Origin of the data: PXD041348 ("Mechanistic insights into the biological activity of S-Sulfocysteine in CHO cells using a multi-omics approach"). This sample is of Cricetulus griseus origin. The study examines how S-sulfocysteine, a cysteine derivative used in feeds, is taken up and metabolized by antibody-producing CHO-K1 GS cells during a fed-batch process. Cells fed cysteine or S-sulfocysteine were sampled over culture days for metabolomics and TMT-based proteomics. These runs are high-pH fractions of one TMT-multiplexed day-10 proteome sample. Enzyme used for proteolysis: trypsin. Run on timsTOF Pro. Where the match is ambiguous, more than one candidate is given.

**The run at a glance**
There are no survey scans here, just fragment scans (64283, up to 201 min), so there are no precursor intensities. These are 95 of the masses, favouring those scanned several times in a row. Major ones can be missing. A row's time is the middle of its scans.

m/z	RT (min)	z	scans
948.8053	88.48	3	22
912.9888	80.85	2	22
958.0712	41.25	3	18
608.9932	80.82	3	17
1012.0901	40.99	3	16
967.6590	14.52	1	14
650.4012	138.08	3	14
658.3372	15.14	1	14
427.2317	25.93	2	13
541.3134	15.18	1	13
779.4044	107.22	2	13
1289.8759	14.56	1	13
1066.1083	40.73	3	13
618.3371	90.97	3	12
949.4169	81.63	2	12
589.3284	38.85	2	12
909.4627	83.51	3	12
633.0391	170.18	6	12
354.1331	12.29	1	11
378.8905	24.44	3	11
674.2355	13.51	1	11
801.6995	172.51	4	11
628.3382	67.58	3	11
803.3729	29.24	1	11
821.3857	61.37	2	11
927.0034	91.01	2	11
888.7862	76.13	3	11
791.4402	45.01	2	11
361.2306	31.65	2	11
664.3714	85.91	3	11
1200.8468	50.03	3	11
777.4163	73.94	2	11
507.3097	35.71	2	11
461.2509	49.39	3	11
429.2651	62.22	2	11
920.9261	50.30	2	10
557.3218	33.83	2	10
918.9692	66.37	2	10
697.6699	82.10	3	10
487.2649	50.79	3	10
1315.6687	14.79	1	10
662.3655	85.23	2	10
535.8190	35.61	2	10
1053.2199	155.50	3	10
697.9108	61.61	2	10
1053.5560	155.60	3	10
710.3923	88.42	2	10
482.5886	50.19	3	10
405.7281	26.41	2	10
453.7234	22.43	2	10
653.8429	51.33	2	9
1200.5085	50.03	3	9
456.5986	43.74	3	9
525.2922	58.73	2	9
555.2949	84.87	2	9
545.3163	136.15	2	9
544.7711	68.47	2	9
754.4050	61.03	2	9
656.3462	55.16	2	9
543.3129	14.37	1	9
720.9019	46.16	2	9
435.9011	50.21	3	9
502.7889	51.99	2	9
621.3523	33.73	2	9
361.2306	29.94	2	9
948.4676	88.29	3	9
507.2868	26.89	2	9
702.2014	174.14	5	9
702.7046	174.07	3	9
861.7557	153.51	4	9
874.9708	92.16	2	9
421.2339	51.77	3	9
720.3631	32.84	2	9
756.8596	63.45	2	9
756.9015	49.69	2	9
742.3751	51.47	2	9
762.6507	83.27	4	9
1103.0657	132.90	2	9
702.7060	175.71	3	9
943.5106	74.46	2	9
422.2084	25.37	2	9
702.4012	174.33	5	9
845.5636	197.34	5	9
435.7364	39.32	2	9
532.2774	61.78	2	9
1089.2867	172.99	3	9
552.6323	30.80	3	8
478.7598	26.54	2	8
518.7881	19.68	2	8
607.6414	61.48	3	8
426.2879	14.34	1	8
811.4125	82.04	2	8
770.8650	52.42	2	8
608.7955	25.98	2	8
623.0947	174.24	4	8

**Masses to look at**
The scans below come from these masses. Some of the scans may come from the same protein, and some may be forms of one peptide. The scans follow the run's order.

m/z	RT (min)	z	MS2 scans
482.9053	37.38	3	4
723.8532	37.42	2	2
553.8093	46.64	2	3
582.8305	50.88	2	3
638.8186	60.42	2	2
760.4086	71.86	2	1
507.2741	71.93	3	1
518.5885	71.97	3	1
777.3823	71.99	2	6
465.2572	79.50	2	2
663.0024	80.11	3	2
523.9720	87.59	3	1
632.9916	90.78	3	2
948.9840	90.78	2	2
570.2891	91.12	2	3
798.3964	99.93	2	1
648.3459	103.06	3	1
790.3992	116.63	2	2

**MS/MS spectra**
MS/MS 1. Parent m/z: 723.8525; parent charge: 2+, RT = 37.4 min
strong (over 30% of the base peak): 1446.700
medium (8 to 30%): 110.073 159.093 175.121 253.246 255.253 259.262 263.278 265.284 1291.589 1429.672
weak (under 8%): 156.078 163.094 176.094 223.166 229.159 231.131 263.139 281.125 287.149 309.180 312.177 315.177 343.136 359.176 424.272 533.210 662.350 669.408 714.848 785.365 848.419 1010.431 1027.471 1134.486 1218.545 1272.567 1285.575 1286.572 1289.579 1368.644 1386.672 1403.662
Proposed sequence: [+304.2071]-DNGAWGTEHR
Probability correct: 0.99
Source protein: Galectin-1 (LGALS1, P48538)
Fragment annotation:
110.073	immonium H
159.093	immonium W
175.121	y(1)
312.177	y(2)
662.350	b(4)
714.848	parent-H2O++
785.365	y(6)
848.419	b(5)
1010.431	y(9)-NH3
1027.471	y(9)
1446.700	parent

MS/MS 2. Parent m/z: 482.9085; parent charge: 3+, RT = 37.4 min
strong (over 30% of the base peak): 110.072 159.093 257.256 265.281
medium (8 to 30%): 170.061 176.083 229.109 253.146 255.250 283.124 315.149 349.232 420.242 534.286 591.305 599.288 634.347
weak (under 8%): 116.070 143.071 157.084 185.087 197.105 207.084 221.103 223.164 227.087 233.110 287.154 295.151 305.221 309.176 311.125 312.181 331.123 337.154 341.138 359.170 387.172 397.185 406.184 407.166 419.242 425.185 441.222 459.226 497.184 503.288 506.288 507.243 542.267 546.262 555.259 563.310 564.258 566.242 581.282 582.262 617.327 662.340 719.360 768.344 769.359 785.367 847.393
The same neutral mass as scan 1, at another charge and at about the same time. The peaks in common include scan 1's b(4), y(2) and y(6).
Proposed sequence: [+304.2071]-DNGAWGTEHR
Probability correct: 0.99
Source protein: Galectin-1 (LGALS1, P48538)
Fragment annotation:
110.072	immonium H
159.093	immonium W
295.151	y(2)-NH3
312.181	y(2)
420.242	b(1)
441.222	y(3)
506.288	a(2)
534.286	b(2)
542.267	y(4)
563.310	a(3)
581.282	y(5)-H2O
582.262	y(5)-NH3
591.305	b(3)
599.288	y(5)
634.347	a(4)
662.340	b(4)
768.344	y(6)-NH3
785.367	y(6)

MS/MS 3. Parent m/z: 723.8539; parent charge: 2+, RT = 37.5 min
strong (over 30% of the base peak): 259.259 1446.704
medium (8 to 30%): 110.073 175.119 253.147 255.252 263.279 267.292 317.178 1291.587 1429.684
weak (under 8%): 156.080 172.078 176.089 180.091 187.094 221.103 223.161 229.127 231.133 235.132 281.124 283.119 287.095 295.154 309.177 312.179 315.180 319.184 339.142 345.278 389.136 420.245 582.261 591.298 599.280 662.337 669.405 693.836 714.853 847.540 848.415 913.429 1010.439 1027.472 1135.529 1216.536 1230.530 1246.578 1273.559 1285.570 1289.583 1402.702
The same precursor as scan 1 and at about the same time. Recurring here: that scan's b(4), b(5), y(1), y(2) and y(9).
Proposed sequence: [+304.2071]-DNGAWGTEHR
Probability correct: 0.90
Source protein: Galectin-1 (LGALS1, P48538)
Fragment annotation:
110.073	immonium H
175.119	y(1)
295.154	y(2)-NH3
312.179	y(2)
420.245	b(1)
582.261	y(5)-NH3
591.298	b(3)
599.280	y(5)
662.337	b(4)
714.853	parent-H2O++
848.415	b(5)
913.429	y(8)
1010.439	y(9)-NH3
1027.472	y(9)
1135.529	b(8)
1446.704	parent

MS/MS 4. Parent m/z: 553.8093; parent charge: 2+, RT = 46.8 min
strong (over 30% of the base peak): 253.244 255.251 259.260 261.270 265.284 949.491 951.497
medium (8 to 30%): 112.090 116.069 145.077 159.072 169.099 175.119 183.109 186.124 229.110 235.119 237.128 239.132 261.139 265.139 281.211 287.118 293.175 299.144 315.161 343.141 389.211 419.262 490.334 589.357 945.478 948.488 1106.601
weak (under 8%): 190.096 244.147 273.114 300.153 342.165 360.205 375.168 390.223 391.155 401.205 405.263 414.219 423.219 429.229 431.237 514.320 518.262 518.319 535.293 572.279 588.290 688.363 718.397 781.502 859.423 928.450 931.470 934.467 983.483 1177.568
Proposed sequence: [+304.2071]-NVAEVDR
Probability correct: 0.90
Source protein: 40S ribosomal protein S21 (Rps21, G3HGW7)
Fragment annotation:
175.119	y(1)
273.114	y(2)-NH3
389.211	y(3)
419.262	b(1)
490.334	a(2)
518.262	y(4)
518.319	b(2)
589.357	b(3)
688.363	y(6)
718.397	b(4)
1106.601	parent

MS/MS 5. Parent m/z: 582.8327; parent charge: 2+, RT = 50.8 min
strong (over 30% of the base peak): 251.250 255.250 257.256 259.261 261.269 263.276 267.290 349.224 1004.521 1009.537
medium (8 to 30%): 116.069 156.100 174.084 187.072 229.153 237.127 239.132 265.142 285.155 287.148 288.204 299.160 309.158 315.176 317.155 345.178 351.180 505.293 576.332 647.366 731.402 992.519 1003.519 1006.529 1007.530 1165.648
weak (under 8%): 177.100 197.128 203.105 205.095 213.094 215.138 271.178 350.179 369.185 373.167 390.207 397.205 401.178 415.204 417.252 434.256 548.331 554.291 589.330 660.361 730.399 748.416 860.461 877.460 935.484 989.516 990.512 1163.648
Proposed sequence: [+304.2071]-EAAATEIR
Probability correct: 0.90
Source protein: C-terminal-binding protein 2 (Ctbp2, A0A8C2MMM7)
Fragment annotation:
271.178	y(2)-NH3
288.204	y(2)
417.252	y(3)
434.256	b(1)
505.293	b(2)
548.331	a(3)
576.332	b(3)
589.330	y(5)
647.366	b(4)
660.361	y(6)
730.399	b(5)-H2O
731.402	y(7)
748.416	b(5)
877.460	b(6)

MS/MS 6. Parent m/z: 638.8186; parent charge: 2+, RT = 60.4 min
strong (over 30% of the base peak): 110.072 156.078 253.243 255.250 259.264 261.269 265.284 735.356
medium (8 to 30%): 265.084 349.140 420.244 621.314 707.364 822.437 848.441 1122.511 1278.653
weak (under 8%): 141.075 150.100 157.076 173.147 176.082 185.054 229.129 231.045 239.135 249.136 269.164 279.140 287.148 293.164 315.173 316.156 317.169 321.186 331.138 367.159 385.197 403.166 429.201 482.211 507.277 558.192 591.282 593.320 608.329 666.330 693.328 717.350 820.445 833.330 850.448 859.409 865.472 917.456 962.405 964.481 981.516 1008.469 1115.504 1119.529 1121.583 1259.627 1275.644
Proposed sequence: [+304.2071]-DSNNLC[+57.0215]LH
Probability correct: 0.99
Source protein: Galectin-1 (LGALS1, P48538)
Fragment annotation:
110.072	immonium H
156.078	y(1)
269.164	y(2)
420.244	b(1)
429.201	y(7)++
507.277	b(2)
593.320	a(3)
621.314	b(3)
707.364	a(4)
717.350	b(4)-H2O
735.356	b(4)
820.445	a(5)
848.441	b(5)
1008.469	b(6)

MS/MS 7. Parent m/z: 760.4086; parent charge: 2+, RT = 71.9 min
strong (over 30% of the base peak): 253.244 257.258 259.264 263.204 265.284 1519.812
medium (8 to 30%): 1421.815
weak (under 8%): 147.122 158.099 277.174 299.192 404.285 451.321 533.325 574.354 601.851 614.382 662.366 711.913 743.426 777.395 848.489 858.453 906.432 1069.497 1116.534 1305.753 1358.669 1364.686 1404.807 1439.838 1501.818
Proposed sequence: [+304.2071]-VEEEDYK[+304.2071]
Probability correct: 0.45
Close rivals: [+304.2071]-VEEDEYK[+304.2071] (0.40)
Two adjacent residues could be the other way round.
Source protein: Phospholipid-transporting ATPase (H671_5g15022, A0A061I343), if the peptide is right
Fragment annotation, assuming the first:
404.285	b(1)
451.321	y(1)
533.325	b(2)
614.382	y(2)
662.366	b(3)
858.453	y(4)
906.432	b(5)
1069.497	b(6)
1116.534	y(6)
1519.812	parent

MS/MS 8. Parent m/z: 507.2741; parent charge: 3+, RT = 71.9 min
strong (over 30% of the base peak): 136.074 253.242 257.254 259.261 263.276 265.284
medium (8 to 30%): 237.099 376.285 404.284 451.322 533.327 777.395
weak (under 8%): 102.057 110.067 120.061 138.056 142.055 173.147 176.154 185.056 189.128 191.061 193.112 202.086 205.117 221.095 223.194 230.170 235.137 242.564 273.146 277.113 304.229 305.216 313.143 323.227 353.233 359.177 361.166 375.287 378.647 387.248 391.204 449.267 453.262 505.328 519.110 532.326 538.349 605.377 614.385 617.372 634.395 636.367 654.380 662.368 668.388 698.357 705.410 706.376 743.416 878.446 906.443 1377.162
Proposed sequence: [+304.2071]-VEEEDYK[+304.2071]
Probability correct: 0.85
Close rivals: [+304.2071]-VEEDEYK[+304.2071] (0.05)
Two adjacent residues could be the other way round.
Source protein: Phospholipid-transporting ATPase (H671_5g15022, A0A061I343)
Fragment annotation, assuming the first:
136.074	immonium Y
305.216	whole tag
376.285	a(1)
404.284	b(1)
451.322	y(1)
505.328	a(2)
533.327	b(2)
614.385	y(2)
662.368	b(3)
878.446	a(5)
906.443	b(5)

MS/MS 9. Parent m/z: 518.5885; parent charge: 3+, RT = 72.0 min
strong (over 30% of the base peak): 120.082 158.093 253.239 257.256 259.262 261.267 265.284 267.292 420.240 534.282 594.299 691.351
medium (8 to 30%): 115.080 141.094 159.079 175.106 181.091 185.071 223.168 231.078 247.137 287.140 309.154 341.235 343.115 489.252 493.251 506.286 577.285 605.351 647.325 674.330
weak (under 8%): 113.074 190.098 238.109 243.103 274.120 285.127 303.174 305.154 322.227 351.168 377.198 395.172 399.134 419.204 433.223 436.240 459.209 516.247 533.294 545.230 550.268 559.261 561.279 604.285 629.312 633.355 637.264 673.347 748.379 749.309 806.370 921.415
Proposed sequence: [+304.2071]-DNVDDPTGNFR
Probability correct: 0.99
Source protein: Lectin, mannose-binding 2 (Lman2, G3H177)
Fragment annotation:
120.082	immonium F
158.093	y(1)-NH3
419.204	y(3)-NH3
420.240	b(1)
493.251	y(4)
506.286	a(2)
534.282	b(2)
594.299	y(5)
605.351	a(3)
633.355	b(3)
673.347	y(6)-H2O
674.330	y(6)-NH3
691.351	y(6)
748.379	b(4)
806.370	y(7)
921.415	y(8)

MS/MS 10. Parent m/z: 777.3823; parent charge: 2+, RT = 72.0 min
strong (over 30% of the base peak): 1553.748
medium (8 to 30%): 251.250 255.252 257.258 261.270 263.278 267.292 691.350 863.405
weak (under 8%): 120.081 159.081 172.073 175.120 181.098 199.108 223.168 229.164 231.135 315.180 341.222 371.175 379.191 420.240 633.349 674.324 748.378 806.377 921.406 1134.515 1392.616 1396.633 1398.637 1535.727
The same neutral mass as scan 9, in a different charge state and at about the same time. The peaks in common include that scan's b(1), b(3), b(4), y(6), y(7) and y(8).
Proposed sequence: [+304.2071]-DNVDDPTGNFR
Probability correct: 0.99
Source protein: Lectin, mannose-binding 2 (Lman2, G3H177)
Fragment annotation:
120.081	immonium F
175.120	y(1)
420.240	b(1)
633.349	b(3)
674.324	y(6)-NH3
691.350	y(6)
748.378	b(4)
806.377	y(7)
863.405	b(5)
921.406	y(8)
1134.515	y(10)
1553.748	parent

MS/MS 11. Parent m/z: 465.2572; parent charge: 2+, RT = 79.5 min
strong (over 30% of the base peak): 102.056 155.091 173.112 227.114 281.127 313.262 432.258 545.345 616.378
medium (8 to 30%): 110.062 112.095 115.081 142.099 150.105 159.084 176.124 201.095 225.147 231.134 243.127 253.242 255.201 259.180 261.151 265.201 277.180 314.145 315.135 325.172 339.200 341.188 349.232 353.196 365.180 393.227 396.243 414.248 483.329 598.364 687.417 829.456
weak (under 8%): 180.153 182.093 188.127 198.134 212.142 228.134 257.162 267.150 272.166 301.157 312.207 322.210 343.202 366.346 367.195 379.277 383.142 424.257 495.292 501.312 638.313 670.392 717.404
Proposed sequence: [+42.0106]-AEAALGTVR
Probability correct: 0.98
Source protein: Bifunctional peptidase and (3S)-lysyl hydroxylase JMJD7 (Jmjd7, G3H0Z2)
Fragment annotation:
102.056	immonium E
257.162	y(2)-NH3
414.248	y(4)-H2O
432.258	y(4)
545.345	y(5)
598.364	y(6)-H2O
616.378	y(6)
638.313	b(7)-H2O
670.392	y(7)-NH3
687.417	y(7)

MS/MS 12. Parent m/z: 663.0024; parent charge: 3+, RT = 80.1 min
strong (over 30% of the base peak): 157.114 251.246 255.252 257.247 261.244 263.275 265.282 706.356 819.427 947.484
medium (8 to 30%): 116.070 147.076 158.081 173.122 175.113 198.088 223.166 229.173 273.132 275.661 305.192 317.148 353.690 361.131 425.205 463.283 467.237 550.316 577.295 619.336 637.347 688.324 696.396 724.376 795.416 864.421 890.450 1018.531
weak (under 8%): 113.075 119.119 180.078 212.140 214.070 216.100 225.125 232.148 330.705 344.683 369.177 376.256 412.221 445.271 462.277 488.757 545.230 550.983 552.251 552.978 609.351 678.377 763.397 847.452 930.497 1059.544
Proposed sequence: [+304.2071]-ASSSSASSAGALESSLDR
Probability correct: 0.99
Source protein: Regulation of nuclear pre-mRNA domain-containing protein 2 (A0A8C2MSB4)
Fragment annotation:
198.088	internal-SAG-H2O
216.100	internal-SAG
317.148	internal-ASSA
376.256	b(1)
445.271	b(2)-H2O
463.283	b(2)
550.316	b(3)
577.295	y(5)
609.351	a(4)
619.336	b(4)-H2O
637.347	b(4)
688.324	y(6)-H2O
706.356	b(5)-H2O
724.376	b(5)
795.416	b(6)
819.427	y(7)
864.421	b(7)-H2O
890.450	y(8)
947.484	y(9)
1018.531	y(10)

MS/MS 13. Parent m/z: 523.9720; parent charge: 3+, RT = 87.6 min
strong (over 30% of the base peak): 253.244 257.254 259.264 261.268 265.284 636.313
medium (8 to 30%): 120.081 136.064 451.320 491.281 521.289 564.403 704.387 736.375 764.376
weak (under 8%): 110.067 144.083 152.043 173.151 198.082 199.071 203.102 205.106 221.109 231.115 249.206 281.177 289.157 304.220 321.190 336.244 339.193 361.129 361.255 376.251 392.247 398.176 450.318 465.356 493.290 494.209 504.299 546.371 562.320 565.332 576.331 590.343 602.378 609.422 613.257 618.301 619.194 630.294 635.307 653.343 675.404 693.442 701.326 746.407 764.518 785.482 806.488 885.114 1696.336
Proposed sequence: [+304.2071]-SEDQIELK[+304.2071]
Probability correct: 0.90
Source protein: Regulation of nuclear pre-mRNA domain-containing protein 2 (A0A8C2MSB4)
Fragment annotation:
392.247	b(1)
451.320	y(1)
493.290	a(2)
521.289	b(2)
564.403	y(2)
618.301	b(3)-H2O
636.313	b(3)
693.442	y(3)
736.375	a(4)
764.376	b(4)

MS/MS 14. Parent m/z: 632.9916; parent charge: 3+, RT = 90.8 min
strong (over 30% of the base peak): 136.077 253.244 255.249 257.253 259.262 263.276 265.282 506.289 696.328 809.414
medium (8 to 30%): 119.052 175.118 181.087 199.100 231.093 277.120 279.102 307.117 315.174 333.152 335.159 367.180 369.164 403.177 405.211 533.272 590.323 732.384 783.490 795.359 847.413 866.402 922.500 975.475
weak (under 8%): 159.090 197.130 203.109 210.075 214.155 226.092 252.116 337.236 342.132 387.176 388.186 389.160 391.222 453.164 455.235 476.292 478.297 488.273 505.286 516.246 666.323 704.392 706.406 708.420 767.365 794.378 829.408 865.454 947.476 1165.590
Proposed sequence: [+304.2071]-SNPEDQILYQTER
Probability correct: 0.99
Source protein: Malectin (Mlec, A0A3L7HMJ9)
Fragment annotation:
136.077	immonium Y
175.118	y(1)
203.109	y(3)++
342.132	internal-PED
388.186	y(3)-NH3
405.211	y(3)
478.297	a(2)
488.273	b(2)-H2O
506.289	b(2)
516.246	y(4)-NH3
533.272	y(4)
696.328	y(5)
704.392	a(4)
732.384	b(4)
809.414	y(6)
829.408	b(5)-H2O
847.413	b(5)
922.500	y(7)
947.476	a(6)
975.475	b(6)
1165.590	y(9)

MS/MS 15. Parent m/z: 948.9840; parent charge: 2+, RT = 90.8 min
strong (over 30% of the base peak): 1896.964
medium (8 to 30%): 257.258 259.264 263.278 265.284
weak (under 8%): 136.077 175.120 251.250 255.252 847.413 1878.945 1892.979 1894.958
Proposed sequence: [+304.2071]-SNPEDQILYQTER
Probability correct: 0.60
Close rivals: another sequence or form (0.40)
Source protein: Malectin (Mlec, A0A3L7HMJ9), if the peptide is right
Fragment annotation:
136.077	immonium Y
175.120	y(1)
847.413	b(5)
1896.964	parent

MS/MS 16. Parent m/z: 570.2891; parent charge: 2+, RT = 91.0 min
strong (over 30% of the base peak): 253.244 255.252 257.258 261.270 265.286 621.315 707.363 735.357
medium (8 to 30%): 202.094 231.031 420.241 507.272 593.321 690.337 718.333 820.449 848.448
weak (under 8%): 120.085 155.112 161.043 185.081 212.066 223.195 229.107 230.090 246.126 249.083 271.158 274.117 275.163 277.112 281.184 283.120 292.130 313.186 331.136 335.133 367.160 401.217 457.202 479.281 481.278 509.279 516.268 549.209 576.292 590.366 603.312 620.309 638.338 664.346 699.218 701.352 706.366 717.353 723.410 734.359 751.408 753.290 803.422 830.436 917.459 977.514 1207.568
Compared with scan 6, the neutral mass is about 137.06 Da lighter. The peaks in common include that scan's b(1), b(2), b(3), b(4) and b(5).
Proposed sequence: [+304.2071]-DSNNLC[+57.0215]L
Probability correct: 0.95
Source protein: Galectin-1 (LGALS1, P48538)
Fragment annotation:
292.130	y(2)
420.241	b(1)
479.281	a(2)
507.272	b(2)
593.321	a(3)
621.315	b(3)
707.363	a(4)
717.353	b(4)-H2O
718.333	b(4)-NH3
735.357	b(4)
820.449	a(5)
830.436	b(5)-H2O
848.448	b(5)

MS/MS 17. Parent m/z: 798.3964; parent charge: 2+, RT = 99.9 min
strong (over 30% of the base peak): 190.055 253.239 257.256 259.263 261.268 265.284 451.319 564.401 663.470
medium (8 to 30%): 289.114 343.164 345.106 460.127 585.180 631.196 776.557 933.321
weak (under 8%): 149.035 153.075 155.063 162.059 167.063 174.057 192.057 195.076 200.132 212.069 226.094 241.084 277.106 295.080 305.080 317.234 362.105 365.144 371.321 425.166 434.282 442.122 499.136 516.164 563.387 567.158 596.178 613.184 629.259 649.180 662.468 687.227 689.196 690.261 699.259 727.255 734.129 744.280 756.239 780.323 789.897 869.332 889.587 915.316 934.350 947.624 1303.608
Proposed sequence: [+42.0106]-M[+15.9949]DGGDDGNLVIK[+304.2071]
Probability correct: 0.99
Source protein: Proteasome activator subunit 3 interacting protein 1 (A0A8C2MC18)
Fragment annotation:
162.059	a(1)
190.055	b(1)
241.084	b(2)-CH4SO
305.080	b(2)
345.106	internal-DGGD
362.105	b(3)
451.319	y(1)
564.401	y(2)
585.180	b(6)-CH4SO
649.180	b(6)
663.470	y(3)
756.239	b(8)-CH4SO
776.557	y(4)
789.897	parent-NH3++
869.332	b(9)-CH4SO
915.316	b(9)-H2O
933.321	b(9)
947.624	y(6)

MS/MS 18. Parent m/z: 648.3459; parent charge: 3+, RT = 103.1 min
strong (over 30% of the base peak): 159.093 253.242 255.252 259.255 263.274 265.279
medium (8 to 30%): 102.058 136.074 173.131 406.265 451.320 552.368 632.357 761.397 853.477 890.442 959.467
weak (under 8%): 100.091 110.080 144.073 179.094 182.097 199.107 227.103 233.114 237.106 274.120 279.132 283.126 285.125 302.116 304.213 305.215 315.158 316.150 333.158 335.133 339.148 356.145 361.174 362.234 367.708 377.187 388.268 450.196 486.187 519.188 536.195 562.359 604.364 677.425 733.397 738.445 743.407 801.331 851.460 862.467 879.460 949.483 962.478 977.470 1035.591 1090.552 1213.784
Proposed sequence: [+304.2071]-TPEEESIDWTK[+304.2071]
Probability correct: 0.99
Source protein: Lectin, mannose-binding 2 (Lman2, G3H177)
Fragment annotation:
159.093	immonium W
305.215	whole tag
316.150	internal-SID
356.145	internal-PEE
406.265	b(1)
451.320	y(1)
552.368	y(2)
604.364	a(3)
632.357	b(3)
738.445	y(3)
761.397	b(4)
853.477	y(4)
890.442	b(5)
949.483	a(6)
959.467	b(6)-H2O
977.470	b(6)
1035.591	y(6)-H2O
1090.552	b(7)

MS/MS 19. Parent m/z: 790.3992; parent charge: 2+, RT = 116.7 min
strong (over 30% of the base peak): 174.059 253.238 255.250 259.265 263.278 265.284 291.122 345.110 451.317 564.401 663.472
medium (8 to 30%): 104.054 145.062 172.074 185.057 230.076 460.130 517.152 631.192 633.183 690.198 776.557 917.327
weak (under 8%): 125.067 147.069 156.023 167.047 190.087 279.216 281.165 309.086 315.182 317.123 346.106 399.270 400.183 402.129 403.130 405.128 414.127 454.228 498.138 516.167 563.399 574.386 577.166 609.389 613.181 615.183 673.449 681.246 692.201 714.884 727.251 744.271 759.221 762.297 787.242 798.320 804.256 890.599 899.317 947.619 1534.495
Compared with scan 17, this peptide measures about 15.99 Da lighter. The peaks in common include scan 17's y(1), y(2), y(3), y(4) and y(6). Shifted by that mass: scan 17's b(1) to 174.059, b(3) to 346.106, b(6) to 633.183, b(9) to 917.327.
Proposed sequence: [+42.0106]-MDGGDDGNLVIK[+304.2071]
Probability correct: 0.99
Source protein: Proteasome activator subunit 3 interacting protein 1 (A0A8C2MC18)
Fragment annotation:
104.054	immonium M
174.059	b(1)
230.076	internal-DGG
346.106	b(3)
400.183	internal-DGNL
403.130	b(4)
451.317	y(1)
564.401	y(2)
615.183	b(6)-H2O
633.183	b(6)
663.472	y(3)
690.198	b(7)
776.557	y(4)
804.256	b(8)
890.599	y(5)
899.317	b(9)-H2O
917.327	b(9)
947.619	y(6)

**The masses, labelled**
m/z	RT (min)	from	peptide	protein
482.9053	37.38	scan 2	[+304.2071]-DNGAWGTEHR	LGALS1
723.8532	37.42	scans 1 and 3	[+304.2071]-DNGAWGTEHR	LGALS1
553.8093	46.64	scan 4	[+304.2071]-NVAEVDR	Rps21
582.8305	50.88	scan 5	[+304.2071]-EAAATEIR	Ctbp2
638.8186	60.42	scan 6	[+304.2071]-DSNNLC[+57.0215]LH	LGALS1
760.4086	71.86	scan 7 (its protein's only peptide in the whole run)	[+304.2071]-VEEEDYK[+304.2071] (only a guess)	Phospholipid-transporting ATPase (A0A061I343), if the peptide is right (rests on one peptide)
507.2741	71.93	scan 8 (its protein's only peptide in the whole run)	[+304.2071]-VEEEDYK[+304.2071]	Phospholipid-transporting ATPase (A0A061I343) (rests on one peptide)
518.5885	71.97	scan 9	[+304.2071]-DNVDDPTGNFR	Lman2
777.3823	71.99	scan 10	[+304.2071]-DNVDDPTGNFR	Lman2
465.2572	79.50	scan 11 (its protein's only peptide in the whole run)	[+42.0106]-AEAALGTVR	Jmjd7 (rests on one peptide)
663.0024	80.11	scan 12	[+304.2071]-ASSSSASSAGALESSLDR	Regulation of nuclear pre-mRNA domain-containing protein 2 (A0A8C2MSB4)
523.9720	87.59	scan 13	[+304.2071]-SEDQIELK[+304.2071]	Regulation of nuclear pre-mRNA domain-containing protein 2 (A0A8C2MSB4)
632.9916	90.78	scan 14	[+304.2071]-SNPEDQILYQTER	Mlec
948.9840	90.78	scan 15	[+304.2071]-SNPEDQILYQTER (uncertain)	Mlec, if the peptide is right
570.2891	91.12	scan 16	[+304.2071]-DSNNLC[+57.0215]L	LGALS1
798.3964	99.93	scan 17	[+42.0106]-M[+15.9949]DGGDDGNLVIK[+304.2071]	Proteasome activator subunit 3 interacting protein 1 (A0A8C2MC18)
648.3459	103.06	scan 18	[+304.2071]-TPEEESIDWTK[+304.2071]	Lman2
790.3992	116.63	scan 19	[+42.0106]-MDGGDDGNLVIK[+304.2071]	Proteasome activator subunit 3 interacting protein 1 (A0A8C2MC18)

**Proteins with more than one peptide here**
- Scans 1, 2, 3, 6 and 16: 3 peptides of Galectin-1 (LGALS1, P48538). These scans cover residues 38-45 and 65-74 of its 135 residues.
- Scans 9, 10 and 18: 2 peptides of Lectin, mannose-binding 2 (Lman2, G3H177). These scans cover residues 281-291 and 304-314 of its 356 residues.
- Scans 12 and 13: 2 peptides of Regulation of nuclear pre-mRNA domain-containing protein 2 (A0A8C2MSB4). These scans cover residues 12-29 and 220-227 of its 1469 residues.